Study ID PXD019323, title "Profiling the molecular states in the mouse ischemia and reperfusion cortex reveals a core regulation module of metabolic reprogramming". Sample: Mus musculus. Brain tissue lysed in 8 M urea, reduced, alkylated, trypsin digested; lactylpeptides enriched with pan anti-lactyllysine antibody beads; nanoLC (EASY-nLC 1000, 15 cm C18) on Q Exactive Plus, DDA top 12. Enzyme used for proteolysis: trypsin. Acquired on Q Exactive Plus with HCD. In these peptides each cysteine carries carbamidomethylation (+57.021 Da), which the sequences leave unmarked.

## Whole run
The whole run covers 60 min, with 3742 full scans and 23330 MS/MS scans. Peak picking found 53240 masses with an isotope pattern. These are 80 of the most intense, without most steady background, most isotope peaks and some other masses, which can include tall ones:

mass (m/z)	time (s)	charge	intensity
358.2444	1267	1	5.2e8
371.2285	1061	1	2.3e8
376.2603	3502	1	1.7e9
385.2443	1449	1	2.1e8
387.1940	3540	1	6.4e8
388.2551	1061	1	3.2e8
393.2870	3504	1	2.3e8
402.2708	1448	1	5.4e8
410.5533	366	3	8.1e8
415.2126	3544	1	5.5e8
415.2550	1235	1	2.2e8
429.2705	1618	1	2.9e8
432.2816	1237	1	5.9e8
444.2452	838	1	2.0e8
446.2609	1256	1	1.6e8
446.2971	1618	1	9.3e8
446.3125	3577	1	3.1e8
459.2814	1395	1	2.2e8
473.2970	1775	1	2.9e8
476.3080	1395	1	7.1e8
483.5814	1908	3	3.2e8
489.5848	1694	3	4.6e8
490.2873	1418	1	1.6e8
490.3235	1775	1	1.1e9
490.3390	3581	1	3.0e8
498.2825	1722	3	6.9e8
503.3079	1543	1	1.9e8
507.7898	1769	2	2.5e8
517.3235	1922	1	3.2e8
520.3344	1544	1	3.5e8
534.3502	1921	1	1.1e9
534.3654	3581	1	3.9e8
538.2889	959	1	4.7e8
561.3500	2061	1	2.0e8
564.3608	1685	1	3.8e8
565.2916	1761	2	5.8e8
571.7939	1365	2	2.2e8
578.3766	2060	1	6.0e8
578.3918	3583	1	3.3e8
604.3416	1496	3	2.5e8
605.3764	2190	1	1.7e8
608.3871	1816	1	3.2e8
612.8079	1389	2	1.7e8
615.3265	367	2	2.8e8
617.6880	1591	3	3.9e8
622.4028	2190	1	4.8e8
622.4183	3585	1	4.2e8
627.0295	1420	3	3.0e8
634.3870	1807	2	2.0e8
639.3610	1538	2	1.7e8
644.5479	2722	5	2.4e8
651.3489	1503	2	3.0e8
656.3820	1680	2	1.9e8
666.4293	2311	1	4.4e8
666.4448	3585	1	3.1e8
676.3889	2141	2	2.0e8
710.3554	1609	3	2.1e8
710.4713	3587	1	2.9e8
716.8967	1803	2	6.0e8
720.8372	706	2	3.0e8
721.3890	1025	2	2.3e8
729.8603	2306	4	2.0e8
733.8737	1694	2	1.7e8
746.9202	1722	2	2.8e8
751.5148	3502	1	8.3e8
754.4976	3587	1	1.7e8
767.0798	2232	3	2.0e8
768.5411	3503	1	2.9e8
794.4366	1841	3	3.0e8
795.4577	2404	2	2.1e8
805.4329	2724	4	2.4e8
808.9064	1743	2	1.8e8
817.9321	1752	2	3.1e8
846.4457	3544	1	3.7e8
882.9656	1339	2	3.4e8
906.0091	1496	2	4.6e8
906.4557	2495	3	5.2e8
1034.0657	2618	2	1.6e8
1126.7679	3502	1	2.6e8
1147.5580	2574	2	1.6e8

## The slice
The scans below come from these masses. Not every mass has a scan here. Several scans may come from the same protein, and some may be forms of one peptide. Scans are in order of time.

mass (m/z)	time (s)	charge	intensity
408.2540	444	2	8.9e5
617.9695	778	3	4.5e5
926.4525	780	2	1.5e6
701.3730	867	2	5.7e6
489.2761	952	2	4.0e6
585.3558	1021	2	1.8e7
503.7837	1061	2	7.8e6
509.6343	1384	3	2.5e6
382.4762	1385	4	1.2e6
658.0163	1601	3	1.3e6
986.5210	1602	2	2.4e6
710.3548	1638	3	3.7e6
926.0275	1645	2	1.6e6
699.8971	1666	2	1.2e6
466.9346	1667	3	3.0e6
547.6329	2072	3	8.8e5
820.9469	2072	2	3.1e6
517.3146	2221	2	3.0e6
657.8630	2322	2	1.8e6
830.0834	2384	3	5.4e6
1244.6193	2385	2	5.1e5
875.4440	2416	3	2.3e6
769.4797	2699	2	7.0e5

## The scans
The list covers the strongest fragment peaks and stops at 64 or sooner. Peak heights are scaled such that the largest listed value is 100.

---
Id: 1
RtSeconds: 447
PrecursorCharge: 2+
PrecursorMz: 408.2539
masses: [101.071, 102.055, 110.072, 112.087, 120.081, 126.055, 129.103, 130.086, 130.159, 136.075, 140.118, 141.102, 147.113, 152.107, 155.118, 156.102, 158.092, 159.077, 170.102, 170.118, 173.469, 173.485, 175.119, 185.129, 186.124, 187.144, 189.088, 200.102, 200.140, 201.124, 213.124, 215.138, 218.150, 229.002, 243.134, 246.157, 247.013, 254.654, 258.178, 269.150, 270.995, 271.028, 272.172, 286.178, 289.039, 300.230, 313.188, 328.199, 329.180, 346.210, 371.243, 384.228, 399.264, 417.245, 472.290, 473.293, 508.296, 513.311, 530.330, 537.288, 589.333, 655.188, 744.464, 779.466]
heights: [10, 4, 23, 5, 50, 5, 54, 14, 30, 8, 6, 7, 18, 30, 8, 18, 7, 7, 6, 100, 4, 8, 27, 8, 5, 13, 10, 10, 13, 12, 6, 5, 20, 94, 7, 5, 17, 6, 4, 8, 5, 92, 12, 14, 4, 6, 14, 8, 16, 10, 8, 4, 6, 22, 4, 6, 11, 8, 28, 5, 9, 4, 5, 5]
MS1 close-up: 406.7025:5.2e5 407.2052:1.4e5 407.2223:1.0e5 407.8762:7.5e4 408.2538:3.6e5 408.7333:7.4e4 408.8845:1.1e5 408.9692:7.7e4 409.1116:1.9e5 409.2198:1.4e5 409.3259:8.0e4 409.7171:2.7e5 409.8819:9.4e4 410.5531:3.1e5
Candidate sequences:
#1 AK[hydroxyisobutyryl]LAQAK, fairly high, 90%
From: Isocitrate dehydrogenase [NADP] cytoplasmic (Idh1, O88844)
Annotated peaks:
147.113	y1
218.150	y2
346.210	y3
417.245	y4
530.330	y5
744.464	y6
286.178	b2
399.264	b3
129.103	y1-H2O
130.086	y1-NH3
200.140	y2-H2O
201.124	y2-NH3
328.199	y3-H2O
329.180	y3-NH3
513.311	y5-NH3
269.150	b2-NH3
258.178	a2
101.071	imm(Q)

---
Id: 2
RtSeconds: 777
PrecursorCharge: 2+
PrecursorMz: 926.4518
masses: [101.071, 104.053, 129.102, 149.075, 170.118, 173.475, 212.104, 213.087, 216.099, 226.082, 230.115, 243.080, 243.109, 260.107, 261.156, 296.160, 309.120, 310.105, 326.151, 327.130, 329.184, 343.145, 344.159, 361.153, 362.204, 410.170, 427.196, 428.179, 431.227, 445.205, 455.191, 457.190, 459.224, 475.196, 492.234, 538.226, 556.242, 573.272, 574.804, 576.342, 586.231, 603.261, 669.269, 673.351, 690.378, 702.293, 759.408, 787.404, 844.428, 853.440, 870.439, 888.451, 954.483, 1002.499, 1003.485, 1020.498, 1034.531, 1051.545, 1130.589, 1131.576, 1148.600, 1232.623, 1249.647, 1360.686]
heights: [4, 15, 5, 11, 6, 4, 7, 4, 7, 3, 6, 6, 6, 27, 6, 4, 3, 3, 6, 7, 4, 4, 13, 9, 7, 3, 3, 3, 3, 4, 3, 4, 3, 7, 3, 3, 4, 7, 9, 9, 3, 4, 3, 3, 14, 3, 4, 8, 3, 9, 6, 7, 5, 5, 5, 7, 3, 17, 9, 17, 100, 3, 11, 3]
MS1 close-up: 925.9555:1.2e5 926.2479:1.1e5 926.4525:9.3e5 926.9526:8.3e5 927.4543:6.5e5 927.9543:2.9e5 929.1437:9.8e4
Candidate sequences:
#1 MQTNQTPPTYNK[hydroxyisobutyryl]TNK, fairly high, 90%
From: V-type proton ATPase 116 kDa subunit a 1 (Atp6v0a1, Q9Z1G4)
Annotated peaks:
261.156	y2
362.204	y3
576.342	y4
690.378	y5
853.440	y6
954.483	y7
1051.545	y8
1148.600	y9
574.804	y9 2+
1249.647	y10
260.107	b2
361.153	b3
475.196	b4
603.261	b5
129.102	y1-H2O
673.351	y5-NH3
1034.531	y8-NH3
1130.589	y9-H2O
1131.576	y9-NH3
1232.623	y10-NH3
1360.686	y11-NH3
243.080	b2-NH3
343.145	b3-H2O
457.190	b4-H2O
586.231	b5-NH3
212.104	internal-QT-H2O
216.099	internal-TN
230.115	internal-QT
243.109	internal-NQ
296.160	internal-TPP
329.184	internal-NK[hydroxyisobutyryl]
344.159	internal-QTN
445.205	internal-TNQT
459.224	internal-PPTY
573.272	internal-PPTYN
787.404	internal-PPTYNK[hydroxyisobutyryl]
101.071	imm(Q)
104.053	imm(M)

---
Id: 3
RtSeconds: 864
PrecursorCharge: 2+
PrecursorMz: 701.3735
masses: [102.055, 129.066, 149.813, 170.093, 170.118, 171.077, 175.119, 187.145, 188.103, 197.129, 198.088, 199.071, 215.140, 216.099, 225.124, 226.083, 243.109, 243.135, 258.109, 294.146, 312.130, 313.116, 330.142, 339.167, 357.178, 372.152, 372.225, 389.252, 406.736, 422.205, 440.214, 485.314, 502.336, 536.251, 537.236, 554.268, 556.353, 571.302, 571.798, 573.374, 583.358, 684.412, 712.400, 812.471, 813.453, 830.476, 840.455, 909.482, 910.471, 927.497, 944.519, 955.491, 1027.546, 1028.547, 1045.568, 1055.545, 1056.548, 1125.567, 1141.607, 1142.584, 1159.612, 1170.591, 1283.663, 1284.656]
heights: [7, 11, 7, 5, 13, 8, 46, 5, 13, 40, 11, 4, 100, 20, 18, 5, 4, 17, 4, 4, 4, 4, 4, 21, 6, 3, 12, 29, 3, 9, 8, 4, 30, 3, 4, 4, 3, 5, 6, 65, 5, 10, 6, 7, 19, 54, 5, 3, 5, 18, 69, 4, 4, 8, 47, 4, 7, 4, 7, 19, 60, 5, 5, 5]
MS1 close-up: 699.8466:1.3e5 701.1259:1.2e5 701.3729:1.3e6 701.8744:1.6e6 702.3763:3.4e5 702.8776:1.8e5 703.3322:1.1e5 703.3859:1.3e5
Candidate sequences:
#1 EINTNQEALK[hydroxyisobutyryl]R, fairly high, 90%
From: V-type proton ATPase 116 kDa subunit a 1 (Atp6v0a1, Q9Z1G4)
Annotated peaks:
175.119	y1
389.252	y2
502.336	y3
573.374	y4
830.476	y6
944.519	y7
1045.568	y8
1159.612	y9
243.135	b2
357.178	b3
372.225	y2-NH3
485.314	y3-NH3
556.353	y4-NH3
684.412	y5-H2O
812.471	y6-H2O
813.453	y6-NH3
406.736	y6-H2O 2+
927.497	y7-NH3
1028.547	y8-NH3
1141.607	y9-H2O
1142.584	y9-NH3
571.302	y9-H2O 2+
571.798	y9-NH3 2+
225.124	b2-H2O
339.167	b3-H2O
440.214	b4-H2O
102.055	a1
215.140	a2
188.103	internal-NT-CO
198.088	internal-NT-H2O
216.099	internal-NT
243.109	internal-NQ
258.109	internal-QE
312.130	internal-NTN-H2O
330.142	internal-NTN
372.152	internal-NQE

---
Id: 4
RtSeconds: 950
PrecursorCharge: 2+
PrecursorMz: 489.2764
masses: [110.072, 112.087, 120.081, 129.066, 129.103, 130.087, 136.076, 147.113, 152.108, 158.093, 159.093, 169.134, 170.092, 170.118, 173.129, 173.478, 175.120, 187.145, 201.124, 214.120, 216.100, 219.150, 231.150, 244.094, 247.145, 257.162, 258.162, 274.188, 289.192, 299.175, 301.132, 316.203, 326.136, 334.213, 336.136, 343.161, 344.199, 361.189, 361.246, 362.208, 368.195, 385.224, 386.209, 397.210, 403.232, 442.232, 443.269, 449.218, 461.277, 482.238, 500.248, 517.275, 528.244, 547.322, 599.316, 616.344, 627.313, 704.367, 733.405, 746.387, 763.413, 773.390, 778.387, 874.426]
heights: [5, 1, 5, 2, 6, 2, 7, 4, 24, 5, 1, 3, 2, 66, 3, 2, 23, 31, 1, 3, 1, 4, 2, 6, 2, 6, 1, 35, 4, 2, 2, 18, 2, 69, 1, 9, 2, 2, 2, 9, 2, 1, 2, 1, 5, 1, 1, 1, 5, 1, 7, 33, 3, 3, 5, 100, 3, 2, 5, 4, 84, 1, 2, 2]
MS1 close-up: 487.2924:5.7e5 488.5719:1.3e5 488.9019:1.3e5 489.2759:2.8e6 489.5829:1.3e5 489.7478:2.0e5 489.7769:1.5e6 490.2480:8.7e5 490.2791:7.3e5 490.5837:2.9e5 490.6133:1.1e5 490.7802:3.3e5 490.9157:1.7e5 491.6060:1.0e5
Candidate sequences:
#1 K[hydroxyisobutyryl]FVNEVR, fairly high, 90%
From: V-type proton ATPase 116 kDa subunit a 1 (Atp6v0a1, Q9Z1G4) (or a close relative)
Annotated peaks:
175.120	y1
274.188	y2
403.232	y3
517.275	y4
616.344	y5
763.413	y6
362.208	b2
461.277	b3
704.367	b5
158.093	y1-NH3
257.162	y2-NH3
385.224	y3-H2O
386.209	y3-NH3
500.248	y4-NH3
599.316	y5-NH3
746.387	y6-NH3
344.199	b2-H2O
443.269	b3-H2O
187.145	a1
334.213	a2
214.120	internal-VN
216.100	internal-NE-CO
219.150	internal-FV-CO
244.094	internal-NE
247.145	internal-FV
343.161	internal-VNE
361.189	internal-FVN
442.232	internal-VNEV
112.087	imm(R-NH3)
120.081	imm(F)

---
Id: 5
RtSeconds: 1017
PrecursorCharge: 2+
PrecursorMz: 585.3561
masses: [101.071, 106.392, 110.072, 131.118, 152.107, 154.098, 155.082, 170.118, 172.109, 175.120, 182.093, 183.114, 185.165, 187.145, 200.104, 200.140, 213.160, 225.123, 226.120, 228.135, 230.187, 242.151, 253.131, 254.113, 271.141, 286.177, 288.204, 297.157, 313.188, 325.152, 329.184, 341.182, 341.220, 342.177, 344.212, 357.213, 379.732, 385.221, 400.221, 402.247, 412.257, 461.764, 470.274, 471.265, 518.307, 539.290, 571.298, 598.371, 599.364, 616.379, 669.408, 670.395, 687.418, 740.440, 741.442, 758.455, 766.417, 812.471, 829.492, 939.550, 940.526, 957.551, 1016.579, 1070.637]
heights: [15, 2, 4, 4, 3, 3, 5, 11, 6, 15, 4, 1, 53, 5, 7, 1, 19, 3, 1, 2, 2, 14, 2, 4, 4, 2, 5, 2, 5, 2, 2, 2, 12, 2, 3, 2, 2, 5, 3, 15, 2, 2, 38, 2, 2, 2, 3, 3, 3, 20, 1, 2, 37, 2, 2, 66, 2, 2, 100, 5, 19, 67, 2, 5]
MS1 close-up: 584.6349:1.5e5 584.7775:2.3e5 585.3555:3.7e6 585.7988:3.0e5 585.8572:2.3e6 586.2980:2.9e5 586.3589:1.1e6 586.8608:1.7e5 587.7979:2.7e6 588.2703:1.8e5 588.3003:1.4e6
Candidate sequences:
#1 VLQAAAK[hydroxyisobutyryl]NIR, fairly high, 90%
From: V-type proton ATPase 116 kDa subunit a 1 (Atp6v0a1, Q9Z1G4)
Annotated peaks:
175.120	y1
288.204	y2
402.247	y3
616.379	y4
687.418	y5
344.212	y5 2+
758.455	y6
379.732	y6 2+
829.492	y7
957.551	y8
1070.637	y9
213.160	b2
341.220	b3
412.257	b4
385.221	y3-NH3
598.371	y4-H2O
670.395	y5-NH3
812.471	y7-NH3
940.526	y8-NH3
185.165	a2
172.109	internal-QA-CO
200.104	internal-QA
200.140	internal-NI-CO
228.135	internal-NI
242.151	internal-LQ
271.141	internal-QAA
286.177	internal-AK[hydroxyisobutyryl]
313.188	internal-LQA
329.184	internal-K[hydroxyisobutyryl]N
342.177	internal-QAAA
357.213	internal-AAK[hydroxyisobutyryl]
400.221	internal-AK[hydroxyisobutyryl]N
101.071	imm(Q)

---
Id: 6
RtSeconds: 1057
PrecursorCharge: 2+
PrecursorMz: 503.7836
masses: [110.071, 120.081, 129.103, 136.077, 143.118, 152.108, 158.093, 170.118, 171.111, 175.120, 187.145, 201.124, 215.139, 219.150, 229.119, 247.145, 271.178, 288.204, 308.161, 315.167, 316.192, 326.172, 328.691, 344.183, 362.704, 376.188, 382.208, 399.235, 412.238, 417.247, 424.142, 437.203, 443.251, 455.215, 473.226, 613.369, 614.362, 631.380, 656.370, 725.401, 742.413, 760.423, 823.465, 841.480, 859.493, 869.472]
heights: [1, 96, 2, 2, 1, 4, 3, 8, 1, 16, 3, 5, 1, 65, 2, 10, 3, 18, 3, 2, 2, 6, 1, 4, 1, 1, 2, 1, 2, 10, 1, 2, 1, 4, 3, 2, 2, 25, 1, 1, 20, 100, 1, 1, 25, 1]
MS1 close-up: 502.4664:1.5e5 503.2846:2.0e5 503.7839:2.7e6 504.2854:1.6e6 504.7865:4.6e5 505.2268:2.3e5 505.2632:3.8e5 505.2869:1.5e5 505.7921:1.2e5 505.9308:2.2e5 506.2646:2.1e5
Candidate sequences:
#1 FVEK[hydroxyisobutyryl]EIR, fairly high, 90%
From: V-type proton ATPase 116 kDa subunit a 1 (Atp6v0a1, Q9Z1G4)
Annotated peaks:
175.120	y1
288.204	y2
417.247	y3
631.380	y4
316.192	y4 2+
760.423	y5
859.493	y6
247.145	b2
376.188	b3
158.093	y1-NH3
271.178	y2-NH3
399.235	y3-H2O
613.369	y4-H2O
742.413	y5-H2O
841.480	y6-H2O
219.150	a2
201.124	internal-VE-CO
229.119	internal-VE
326.172	internal-EK[hydroxyisobutyryl]-H2O
344.183	internal-EK[hydroxyisobutyryl]
443.251	internal-VEK[hydroxyisobutyryl]
455.215	internal-EK[hydroxyisobutyryl]E-H2O
473.226	internal-EK[hydroxyisobutyryl]E
120.081	imm(F)

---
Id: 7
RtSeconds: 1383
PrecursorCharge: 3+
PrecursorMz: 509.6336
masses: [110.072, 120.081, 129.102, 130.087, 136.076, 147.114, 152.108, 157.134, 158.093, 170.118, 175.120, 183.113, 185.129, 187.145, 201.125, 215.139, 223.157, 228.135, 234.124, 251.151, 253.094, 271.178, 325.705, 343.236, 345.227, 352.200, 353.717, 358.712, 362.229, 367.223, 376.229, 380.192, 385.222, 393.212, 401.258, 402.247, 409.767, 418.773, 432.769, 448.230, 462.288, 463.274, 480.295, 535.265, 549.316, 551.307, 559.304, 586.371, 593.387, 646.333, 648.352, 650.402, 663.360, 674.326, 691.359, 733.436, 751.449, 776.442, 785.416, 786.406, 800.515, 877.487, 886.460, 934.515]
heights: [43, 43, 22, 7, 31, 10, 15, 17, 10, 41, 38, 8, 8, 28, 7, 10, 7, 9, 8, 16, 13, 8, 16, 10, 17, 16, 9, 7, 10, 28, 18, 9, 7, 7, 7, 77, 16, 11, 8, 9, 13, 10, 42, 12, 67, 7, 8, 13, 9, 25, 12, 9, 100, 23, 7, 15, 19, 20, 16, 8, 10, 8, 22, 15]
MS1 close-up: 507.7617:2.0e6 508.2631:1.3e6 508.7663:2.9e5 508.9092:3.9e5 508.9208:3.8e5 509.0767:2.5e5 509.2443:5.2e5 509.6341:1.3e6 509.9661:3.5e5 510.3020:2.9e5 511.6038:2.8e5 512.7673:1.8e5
Candidate sequences:
#1 KK[hydroxyisobutyryl]HLGTLNFGGIR, medium, 65%
#2 K[hydroxyisobutyryl]KHLGTLNFGGIR, very low, 20%
The site of the modification is ambiguous.
From: V-type proton ATPase 116 kDa subunit a 1 (Atp6v0a1, Q9Z1G4)
Annotated peaks for the first candidate:
175.120	y1
345.227	y3
402.247	y4
549.316	y5
663.360	y6
776.442	y7
877.487	y8
934.515	y9
343.236	b2
480.295	b3
650.402	b5
325.705	b5 2+
751.449	b6
376.229	b6 2+
432.769	b7 2+
158.093	y1-NH3
271.178	y2-NH3
385.222	y4-NH3
646.333	y6-NH3
462.288	b3-H2O
733.436	b6-H2O
367.223	b6-H2O 2+
187.145	internal-TL-CO
215.139	internal-TL
223.157	internal-HL-CO
228.135	internal-LN
251.151	internal-HL
352.200	internal-K[hydroxyisobutyryl]H
110.072	imm(H)
120.081	imm(F)

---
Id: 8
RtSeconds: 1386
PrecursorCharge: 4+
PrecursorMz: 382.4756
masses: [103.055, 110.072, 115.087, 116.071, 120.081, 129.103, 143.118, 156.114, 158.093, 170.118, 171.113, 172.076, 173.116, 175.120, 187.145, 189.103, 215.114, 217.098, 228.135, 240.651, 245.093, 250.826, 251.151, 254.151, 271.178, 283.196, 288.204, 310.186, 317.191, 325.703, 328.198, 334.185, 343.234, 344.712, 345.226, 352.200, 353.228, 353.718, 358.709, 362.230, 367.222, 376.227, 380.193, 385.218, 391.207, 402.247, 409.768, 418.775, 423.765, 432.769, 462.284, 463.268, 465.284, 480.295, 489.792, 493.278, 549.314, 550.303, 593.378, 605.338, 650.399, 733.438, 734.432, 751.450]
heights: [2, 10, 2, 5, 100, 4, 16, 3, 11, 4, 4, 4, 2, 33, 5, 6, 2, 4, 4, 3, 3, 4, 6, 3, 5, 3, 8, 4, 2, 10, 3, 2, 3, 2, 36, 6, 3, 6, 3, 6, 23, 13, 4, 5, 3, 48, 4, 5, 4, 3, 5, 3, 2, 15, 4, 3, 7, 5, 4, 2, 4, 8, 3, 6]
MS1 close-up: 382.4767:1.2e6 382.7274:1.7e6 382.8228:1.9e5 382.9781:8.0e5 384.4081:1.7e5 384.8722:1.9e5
Candidate sequences:
#1 KK[hydroxyisobutyryl]HLGTLNFGGIR, medium, 75%
#2 K[hydroxyisobutyryl]KHLGTLNFGGIR, very low, 15%
The site of the modification is ambiguous.
From: V-type proton ATPase 116 kDa subunit a 1 (Atp6v0a1, Q9Z1G4)
Annotated peaks for the first candidate:
175.120	y1
288.204	y2
345.226	y3
173.116	y3 2+
402.247	y4
549.314	y5
343.234	b2
480.295	b3
240.651	b3 2+
593.378	b4
650.399	b5
325.703	b5 2+
751.450	b6
376.227	b6 2+
251.151	b6 3+
432.769	b7 2+
489.792	b8 2+
158.093	y1-NH3
271.178	y2-NH3
328.198	y3-NH3
385.218	y4-NH3
462.284	b3-H2O
463.268	b3-NH3
317.191	b5-NH3 2+
733.438	b6-H2O
367.222	b6-H2O 2+
423.765	b7-H2O 2+
143.118	internal-LG-CO
171.113	internal-LG
228.135	internal-LN
352.200	internal-K[hydroxyisobutyryl]H
465.284	internal-K[hydroxyisobutyryl]HL
110.072	imm(H)
120.081	imm(F)

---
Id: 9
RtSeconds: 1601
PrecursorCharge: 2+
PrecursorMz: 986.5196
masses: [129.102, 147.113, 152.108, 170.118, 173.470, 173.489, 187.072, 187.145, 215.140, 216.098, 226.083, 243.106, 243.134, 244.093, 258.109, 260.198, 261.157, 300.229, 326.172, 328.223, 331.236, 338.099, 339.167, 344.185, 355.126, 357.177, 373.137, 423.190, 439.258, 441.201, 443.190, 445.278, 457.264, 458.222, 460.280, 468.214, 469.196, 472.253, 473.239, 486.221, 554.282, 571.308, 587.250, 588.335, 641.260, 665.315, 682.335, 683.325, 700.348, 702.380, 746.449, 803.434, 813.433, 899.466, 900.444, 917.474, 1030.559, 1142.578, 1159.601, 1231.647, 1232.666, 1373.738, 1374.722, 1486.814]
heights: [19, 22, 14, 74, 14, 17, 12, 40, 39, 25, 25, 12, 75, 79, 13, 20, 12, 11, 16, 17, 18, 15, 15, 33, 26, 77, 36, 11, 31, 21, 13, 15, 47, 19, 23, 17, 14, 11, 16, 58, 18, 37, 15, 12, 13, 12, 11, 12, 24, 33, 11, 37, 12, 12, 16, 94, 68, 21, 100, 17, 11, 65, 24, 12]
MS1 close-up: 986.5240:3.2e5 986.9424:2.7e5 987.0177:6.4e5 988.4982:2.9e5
Candidate sequences:
#1 IENELK[hydroxyisobutyryl]EINTNQEALK, fairly high, 90%
From: V-type proton ATPase 116 kDa subunit a 1 (Atp6v0a1, Q9Z1G4)
Annotated peaks:
147.113	y1
260.198	y2
331.236	y3
460.280	y4
588.335	y5
702.380	y6
803.434	y7
917.474	y8
1030.559	y9
1159.601	y10
1373.738	y11
1486.814	y12
243.134	b2
357.177	b3
486.221	b4
813.433	b6
129.102	y1-H2O
571.308	y5-NH3
899.466	y8-H2O
900.444	y8-NH3
1142.578	y10-NH3
339.167	b3-H2O
468.214	b4-H2O
469.196	b4-NH3
215.140	a2
216.098	internal-NT
226.083	internal-EN-H2O
244.093	internal-EN
258.109	internal-QE
300.229	internal-LK[hydroxyisobutyryl]-CO
326.172	internal-K[hydroxyisobutyryl]E-H2O
328.223	internal-LK[hydroxyisobutyryl]
344.185	internal-K[hydroxyisobutyryl]E
355.126	internal-ENE-H2O
373.137	internal-ENE
439.258	internal-ELK[hydroxyisobutyryl]-H2O
443.190	internal-NQEA
457.264	internal-ELK[hydroxyisobutyryl]

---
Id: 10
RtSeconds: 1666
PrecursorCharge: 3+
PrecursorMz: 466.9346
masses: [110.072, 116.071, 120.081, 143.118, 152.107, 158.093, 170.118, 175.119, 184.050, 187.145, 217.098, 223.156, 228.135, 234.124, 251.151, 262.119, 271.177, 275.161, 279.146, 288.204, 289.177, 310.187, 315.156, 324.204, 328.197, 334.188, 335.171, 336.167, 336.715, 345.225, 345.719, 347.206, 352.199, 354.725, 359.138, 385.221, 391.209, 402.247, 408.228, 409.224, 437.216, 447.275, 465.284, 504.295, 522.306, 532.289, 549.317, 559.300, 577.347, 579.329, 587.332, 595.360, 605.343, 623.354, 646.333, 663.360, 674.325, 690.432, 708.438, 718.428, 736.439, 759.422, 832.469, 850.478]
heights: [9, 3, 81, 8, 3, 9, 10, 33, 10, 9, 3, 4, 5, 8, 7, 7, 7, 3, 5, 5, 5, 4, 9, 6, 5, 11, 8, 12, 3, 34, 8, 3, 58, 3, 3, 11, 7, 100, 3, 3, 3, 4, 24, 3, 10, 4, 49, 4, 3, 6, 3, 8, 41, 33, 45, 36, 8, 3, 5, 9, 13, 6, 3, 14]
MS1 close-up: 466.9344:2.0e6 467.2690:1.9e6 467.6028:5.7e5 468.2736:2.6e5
Candidate sequences:
#1 K[hydroxyisobutyryl]HLGTLNFGGIR, fairly high, 90%
From: V-type proton ATPase 116 kDa subunit a 1 (Atp6v0a1, Q9Z1G4)
Annotated peaks:
175.119	y1
288.204	y2
345.225	y3
402.247	y4
549.317	y5
275.161	y5 2+
663.360	y6
352.199	b2
465.284	b3
522.306	b4
623.354	b5
736.439	b6
850.478	b7
158.093	y1-NH3
271.177	y2-NH3
328.197	y3-NH3
385.221	y4-NH3
532.289	y5-NH3
646.333	y6-NH3
759.422	y7-NH3
334.188	b2-H2O
335.171	b2-NH3
447.275	b3-H2O
504.295	b4-H2O
605.343	b5-H2O
718.428	b6-H2O
832.469	b7-H2O
187.145	a1
324.204	a2
595.360	a5
708.438	a6
223.156	internal-HL-CO
228.135	internal-LN
234.124	internal-NF-CO
251.151	internal-HL
262.119	internal-NF
409.224	internal-HLGT
110.072	imm(H)
120.081	imm(F)

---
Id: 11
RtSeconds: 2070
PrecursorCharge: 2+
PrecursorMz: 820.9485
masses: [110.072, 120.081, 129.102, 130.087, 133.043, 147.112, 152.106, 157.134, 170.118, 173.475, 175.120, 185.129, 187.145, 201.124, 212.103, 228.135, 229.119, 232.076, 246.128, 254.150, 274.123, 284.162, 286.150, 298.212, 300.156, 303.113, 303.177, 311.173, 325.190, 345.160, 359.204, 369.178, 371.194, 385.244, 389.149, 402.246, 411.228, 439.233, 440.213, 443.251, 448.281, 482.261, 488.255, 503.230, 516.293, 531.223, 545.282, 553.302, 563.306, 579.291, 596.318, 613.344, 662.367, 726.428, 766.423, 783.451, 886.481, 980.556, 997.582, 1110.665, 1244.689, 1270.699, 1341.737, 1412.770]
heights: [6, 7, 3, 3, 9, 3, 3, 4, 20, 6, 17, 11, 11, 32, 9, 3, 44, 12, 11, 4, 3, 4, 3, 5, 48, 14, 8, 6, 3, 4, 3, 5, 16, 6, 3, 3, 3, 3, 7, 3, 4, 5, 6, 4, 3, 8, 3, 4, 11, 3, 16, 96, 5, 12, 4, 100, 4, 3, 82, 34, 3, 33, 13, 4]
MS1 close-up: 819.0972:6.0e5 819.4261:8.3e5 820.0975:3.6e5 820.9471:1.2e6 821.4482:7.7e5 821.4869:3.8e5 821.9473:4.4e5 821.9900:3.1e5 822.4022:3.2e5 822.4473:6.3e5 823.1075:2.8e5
Candidate sequences:
#1 DLAACIK[hydroxyisobutyryl]GLPNVQR, fairly high, 90%
From: Isocitrate dehydrogenase [NADP] cytoplasmic (Idh1, O88844)
Annotated peaks:
175.120	y1
303.177	y2
402.246	y3
516.293	y4
613.344	y5
726.428	y6
783.451	y7
997.582	y8
1110.665	y9
1270.699	y10
1341.737	y11
1412.770	y12
229.119	b2
300.156	b3
371.194	b4
531.223	b5
563.306	b10 2+
286.150	y2-NH3
596.318	y5-NH3
766.423	y7-NH3
980.556	y8-NH3
201.124	a2
503.230	a5
157.134	internal-LA-CO
185.129	internal-LA
212.103	internal-PN
228.135	internal-VQ
232.076	internal-AC
246.128	internal-CI-CO
274.123	internal-CI
303.113	internal-AAC
311.173	internal-PNV
325.190	internal-LPN
345.160	internal-ACI
385.244	internal-IK[hydroxyisobutyryl]G
439.233	internal-PNVQ
488.255	internal-CIK[hydroxyisobutyryl]
133.043	imm(C(cam))

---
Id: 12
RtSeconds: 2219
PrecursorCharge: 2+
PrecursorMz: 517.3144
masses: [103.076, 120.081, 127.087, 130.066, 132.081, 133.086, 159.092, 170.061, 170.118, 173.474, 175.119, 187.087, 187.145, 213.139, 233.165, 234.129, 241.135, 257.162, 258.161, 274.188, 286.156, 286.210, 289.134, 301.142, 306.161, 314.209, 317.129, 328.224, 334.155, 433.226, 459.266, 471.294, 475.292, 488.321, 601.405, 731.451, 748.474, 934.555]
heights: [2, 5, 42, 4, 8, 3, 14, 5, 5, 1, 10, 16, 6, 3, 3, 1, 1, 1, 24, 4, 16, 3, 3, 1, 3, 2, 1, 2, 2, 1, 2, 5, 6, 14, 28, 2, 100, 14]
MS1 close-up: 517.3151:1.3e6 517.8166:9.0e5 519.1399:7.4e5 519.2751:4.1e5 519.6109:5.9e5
Candidate sequences:
#1 VWFIK[hydroxyisobutyryl]VR, fairly high, 90%
From: V-type proton ATPase 116 kDa subunit a 1 (Atp6v0a1, Q9Z1G4)
Annotated peaks:
175.119	y1
274.188	y2
488.321	y3
601.405	y4
748.474	y5
934.555	y6
286.156	b2
433.226	b3
257.162	y2-NH3
471.294	y3-NH3
731.451	y5-NH3
459.266	y6-NH3 2+
258.161	a2
306.161	internal-WF-CO
314.209	internal-K[hydroxyisobutyryl]V
328.224	internal-IK[hydroxyisobutyryl]
334.155	internal-WF
475.292	internal-FIK[hydroxyisobutyryl]
120.081	imm(F)
159.092	imm(W)

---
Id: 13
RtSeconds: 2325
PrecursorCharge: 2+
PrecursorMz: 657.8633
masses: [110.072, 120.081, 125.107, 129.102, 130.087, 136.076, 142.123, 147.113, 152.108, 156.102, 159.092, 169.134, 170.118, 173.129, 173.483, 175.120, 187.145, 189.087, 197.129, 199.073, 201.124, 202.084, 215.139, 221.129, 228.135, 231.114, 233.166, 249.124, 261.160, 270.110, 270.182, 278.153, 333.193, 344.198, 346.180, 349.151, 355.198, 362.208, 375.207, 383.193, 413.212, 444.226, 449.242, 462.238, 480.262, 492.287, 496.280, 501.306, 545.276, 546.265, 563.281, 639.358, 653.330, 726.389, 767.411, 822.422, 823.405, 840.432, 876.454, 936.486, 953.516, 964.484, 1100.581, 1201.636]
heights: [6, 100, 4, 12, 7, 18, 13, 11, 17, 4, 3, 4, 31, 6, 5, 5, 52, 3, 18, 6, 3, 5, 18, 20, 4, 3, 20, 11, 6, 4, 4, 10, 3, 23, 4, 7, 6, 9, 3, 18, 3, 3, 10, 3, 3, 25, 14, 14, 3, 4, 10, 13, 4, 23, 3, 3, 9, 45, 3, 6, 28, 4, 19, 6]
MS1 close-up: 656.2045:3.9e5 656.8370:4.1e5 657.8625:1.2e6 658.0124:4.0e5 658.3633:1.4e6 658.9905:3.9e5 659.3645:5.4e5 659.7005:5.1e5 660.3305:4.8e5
Candidate sequences:
#1 LTFLNSFK[hydroxyisobutyryl]MK, fairly high, 90%
From: V-type proton ATPase 116 kDa subunit a 1 (Atp6v0a1, Q9Z1G4) (or a close relative)
Annotated peaks:
147.113	y1
278.153	y2
492.287	y3
639.358	y4
726.389	y5
840.432	y6
953.516	y7
1100.581	y8
1201.636	y9
215.139	b2
362.208	b3
129.102	y1-H2O
130.087	y1-NH3
822.422	y6-H2O
823.405	y6-NH3
936.486	y7-NH3
197.129	b2-H2O
344.198	b3-H2O
187.145	a2
202.084	internal-NS
221.129	internal-TF-CO
228.135	internal-LN
231.114	internal-TF-H2O
233.166	internal-FL-CO
249.124	internal-TF
261.160	internal-FL
346.180	internal-K[hydroxyisobutyryl]M
349.151	internal-NSF
375.207	internal-FLN
449.242	internal-SFK[hydroxyisobutyryl]
462.238	internal-FLNS
563.281	internal-NSFK[hydroxyisobutyryl]
120.081	imm(F)

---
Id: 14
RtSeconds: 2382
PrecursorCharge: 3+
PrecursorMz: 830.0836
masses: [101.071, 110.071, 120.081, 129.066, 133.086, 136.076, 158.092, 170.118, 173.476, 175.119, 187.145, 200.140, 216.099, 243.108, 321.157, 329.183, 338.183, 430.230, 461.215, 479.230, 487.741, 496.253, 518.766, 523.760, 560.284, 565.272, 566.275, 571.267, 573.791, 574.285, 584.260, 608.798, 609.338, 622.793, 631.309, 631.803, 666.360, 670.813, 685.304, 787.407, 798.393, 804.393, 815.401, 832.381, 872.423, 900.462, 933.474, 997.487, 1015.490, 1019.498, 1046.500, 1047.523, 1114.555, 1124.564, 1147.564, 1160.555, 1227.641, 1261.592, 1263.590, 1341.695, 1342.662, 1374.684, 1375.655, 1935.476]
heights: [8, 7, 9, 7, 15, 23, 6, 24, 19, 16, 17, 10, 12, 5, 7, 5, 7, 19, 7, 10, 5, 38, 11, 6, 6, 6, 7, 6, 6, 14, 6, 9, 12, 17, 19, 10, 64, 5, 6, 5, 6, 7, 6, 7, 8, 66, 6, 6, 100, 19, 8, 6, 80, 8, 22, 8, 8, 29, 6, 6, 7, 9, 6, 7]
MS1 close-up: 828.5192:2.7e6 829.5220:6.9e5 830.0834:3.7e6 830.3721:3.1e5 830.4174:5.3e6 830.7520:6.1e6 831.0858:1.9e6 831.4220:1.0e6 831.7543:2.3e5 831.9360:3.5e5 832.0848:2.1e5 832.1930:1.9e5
Candidate sequences:
#1 TNK[hydroxyisobutyryl]FTHGFQNIVDAYGIGTYR, fairly high, 90%
From: V-type proton ATPase 116 kDa subunit a 1 (Atp6v0a1, Q9Z1G4)
Annotated peaks:
175.119	y1
338.183	y2
496.253	y4
609.338	y5
666.360	y6
900.462	y8
1015.490	y9
1114.555	y10
1227.641	y11
1341.695	y12
216.099	b2
430.230	b3
815.401	b6
872.423	b7
1019.498	b8
1147.564	b9
574.285	b9 2+
1261.592	b10
631.309	b10 2+
1374.684	b11
158.092	y1-NH3
321.157	y2-NH3
479.230	y4-NH3
997.487	y9-H2O
565.272	b9-H2O 2+
622.793	b10-NH3 2+
243.108	internal-QN
329.183	internal-NK[hydroxyisobutyryl]
101.071	imm(Q)
110.071	imm(H)
120.081	imm(F)
136.076	imm(Y)

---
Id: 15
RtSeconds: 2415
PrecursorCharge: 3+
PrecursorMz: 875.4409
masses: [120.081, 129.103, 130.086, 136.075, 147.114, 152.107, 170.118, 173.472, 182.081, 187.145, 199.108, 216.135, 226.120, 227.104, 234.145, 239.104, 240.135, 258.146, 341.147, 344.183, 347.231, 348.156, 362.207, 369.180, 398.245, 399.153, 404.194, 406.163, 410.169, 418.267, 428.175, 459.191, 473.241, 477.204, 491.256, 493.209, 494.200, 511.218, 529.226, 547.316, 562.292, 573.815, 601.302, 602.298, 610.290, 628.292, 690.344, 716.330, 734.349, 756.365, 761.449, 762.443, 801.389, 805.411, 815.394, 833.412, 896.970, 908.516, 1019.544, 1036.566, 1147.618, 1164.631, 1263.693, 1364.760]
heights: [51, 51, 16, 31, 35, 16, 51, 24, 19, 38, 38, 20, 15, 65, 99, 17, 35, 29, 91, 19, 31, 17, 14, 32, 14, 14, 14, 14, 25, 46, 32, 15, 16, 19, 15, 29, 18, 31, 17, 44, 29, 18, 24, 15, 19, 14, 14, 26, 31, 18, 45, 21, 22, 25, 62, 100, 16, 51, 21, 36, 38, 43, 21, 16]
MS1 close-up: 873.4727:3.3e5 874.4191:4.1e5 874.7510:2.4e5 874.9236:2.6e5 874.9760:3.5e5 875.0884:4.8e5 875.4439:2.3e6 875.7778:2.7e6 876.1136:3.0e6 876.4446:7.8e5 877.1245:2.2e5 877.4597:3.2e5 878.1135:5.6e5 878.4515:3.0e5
Candidate sequences:
#1 EKEEFAVPENSTVQQFK[hydroxyisobutyryl]EAISK, fairly high, 90%
From: Ubiquilin-2 (Ubqln2, Q9QZM0)
Annotated peaks:
147.114	y1
234.145	y2
347.231	y3
418.267	y4
547.316	y5
761.449	y6
908.516	y7
1036.566	y8
1164.631	y9
1263.693	y10
1364.760	y11
258.146	b2
734.349	b6
833.412	b7
129.103	y1-H2O
130.086	y1-NH3
216.135	y2-H2O
1019.544	y8-NH3
1147.618	y9-NH3
573.815	y9-H2O 2+
240.135	b2-H2O
369.180	b3-H2O
716.330	b6-H2O
815.394	b7-H2O
805.411	a7
199.108	internal-PE-CO
227.104	internal-PE
341.147	internal-PEN
344.183	internal-K[hydroxyisobutyryl]E
348.156	internal-EFA
362.207	internal-FK[hydroxyisobutyryl]
404.194	internal-QQF
406.163	internal-EEF
473.241	internal-FK[hydroxyisobutyryl]E-H2O
477.204	internal-EEFA
491.256	internal-FK[hydroxyisobutyryl]E
529.226	internal-PENST
562.292	internal-FK[hydroxyisobutyryl]EA
628.292	internal-PENSTV
120.081	imm(F)

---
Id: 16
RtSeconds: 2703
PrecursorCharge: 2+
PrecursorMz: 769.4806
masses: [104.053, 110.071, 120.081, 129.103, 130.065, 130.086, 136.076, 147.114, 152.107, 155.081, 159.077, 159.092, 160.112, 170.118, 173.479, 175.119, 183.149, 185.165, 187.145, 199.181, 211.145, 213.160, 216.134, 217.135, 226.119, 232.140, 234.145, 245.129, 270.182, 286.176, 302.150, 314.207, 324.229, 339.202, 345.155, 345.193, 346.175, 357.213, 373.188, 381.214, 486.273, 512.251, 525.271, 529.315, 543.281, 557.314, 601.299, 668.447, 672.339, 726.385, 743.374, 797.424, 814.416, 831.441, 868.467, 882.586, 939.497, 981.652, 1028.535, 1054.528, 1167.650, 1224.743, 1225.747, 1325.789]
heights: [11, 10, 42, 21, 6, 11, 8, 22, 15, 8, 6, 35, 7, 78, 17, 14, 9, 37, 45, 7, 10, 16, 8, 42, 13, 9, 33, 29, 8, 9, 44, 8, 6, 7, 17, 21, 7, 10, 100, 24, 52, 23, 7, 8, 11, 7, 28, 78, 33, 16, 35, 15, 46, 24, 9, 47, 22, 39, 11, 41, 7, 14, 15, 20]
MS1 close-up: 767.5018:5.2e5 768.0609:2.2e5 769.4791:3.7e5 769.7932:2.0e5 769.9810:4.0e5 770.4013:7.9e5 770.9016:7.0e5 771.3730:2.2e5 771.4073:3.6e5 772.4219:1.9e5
Candidate sequences:
#1 LVTGWVK[hydroxyisobutyryl]PIIIGR, fairly high, 90%
From: Isocitrate dehydrogenase [NADP] cytoplasmic (Idh1, O88844)
Annotated peaks:
175.119	y1
232.140	y2
668.447	y6
882.586	y7
981.652	y8
1224.743	y10
1325.789	y11
213.160	b2
314.207	b3
557.314	b5
185.165	a2
529.315	a5
324.229	internal-PII
345.155	internal-TGW
159.092	imm(W)
1225.747	y10 isotope

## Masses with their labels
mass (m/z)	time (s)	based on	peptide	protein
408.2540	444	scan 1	AK[hydroxyisobutyryl]LAQAK	Idh1
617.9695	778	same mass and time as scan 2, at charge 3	MQTNQTPPTYNK[hydroxyisobutyryl]TNK	Atp6v0a1
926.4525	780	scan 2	MQTNQTPPTYNK[hydroxyisobutyryl]TNK	Atp6v0a1
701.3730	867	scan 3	EINTNQEALK[hydroxyisobutyryl]R	Atp6v0a1
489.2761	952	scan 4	K[hydroxyisobutyryl]FVNEVR	Atp6v0a1 (or a close relative)
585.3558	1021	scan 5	VLQAAAK[hydroxyisobutyryl]NIR	Atp6v0a1
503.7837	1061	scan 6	FVEK[hydroxyisobutyryl]EIR	Atp6v0a1
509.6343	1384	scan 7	KK[hydroxyisobutyryl]HLGTLNFGGIR (site uncertain)	Atp6v0a1
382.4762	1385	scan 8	KK[hydroxyisobutyryl]HLGTLNFGGIR (site uncertain)	Atp6v0a1
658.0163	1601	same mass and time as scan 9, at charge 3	IENELK[hydroxyisobutyryl]EINTNQEALK	Atp6v0a1
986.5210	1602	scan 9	IENELK[hydroxyisobutyryl]EINTNQEALK	Atp6v0a1
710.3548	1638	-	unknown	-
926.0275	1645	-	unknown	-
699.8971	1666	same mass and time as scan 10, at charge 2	K[hydroxyisobutyryl]HLGTLNFGGIR	Atp6v0a1
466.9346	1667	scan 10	K[hydroxyisobutyryl]HLGTLNFGGIR	Atp6v0a1
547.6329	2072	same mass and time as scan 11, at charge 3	DLAACIK[hydroxyisobutyryl]GLPNVQR	Idh1
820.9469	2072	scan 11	DLAACIK[hydroxyisobutyryl]GLPNVQR	Idh1
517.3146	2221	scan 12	VWFIK[hydroxyisobutyryl]VR	Atp6v0a1
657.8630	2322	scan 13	LTFLNSFK[hydroxyisobutyryl]MK	Atp6v0a1 (or a close relative)
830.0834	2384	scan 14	TNK[hydroxyisobutyryl]FTHGFQNIVDAYGIGTYR	Atp6v0a1
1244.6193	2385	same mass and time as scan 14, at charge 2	TNK[hydroxyisobutyryl]FTHGFQNIVDAYGIGTYR	Atp6v0a1
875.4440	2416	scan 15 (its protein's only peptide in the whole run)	EKEEFAVPENSTVQQFK[hydroxyisobutyryl]EAISK	Ubqln2 (rests on one peptide)
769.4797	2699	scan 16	LVTGWVK[hydroxyisobutyryl]PIIIGR	Idh1

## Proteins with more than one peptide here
- Scans 1, 11 and 16: 3 peptides of Isocitrate dehydrogenase [NADP] cytoplasmic (Idh1, O88844). These scans cover residues 120-132, 375-388 and 407-413 of its 414 residues.
- Scans 2, 3, 4, 5, 6, 7, 8, 9, 10, 12, 13 and 14: 11 peptides of V-type proton ATPase 116 kDa subunit a 1 (Atp6v0a1, Q9Z1G4). These scans cover residues 50-56, 67-73, 104-120, 289-305, 362-394, 537-546 and 673-685 of its 839 residues. 2 of the peptides could also come from a close relative.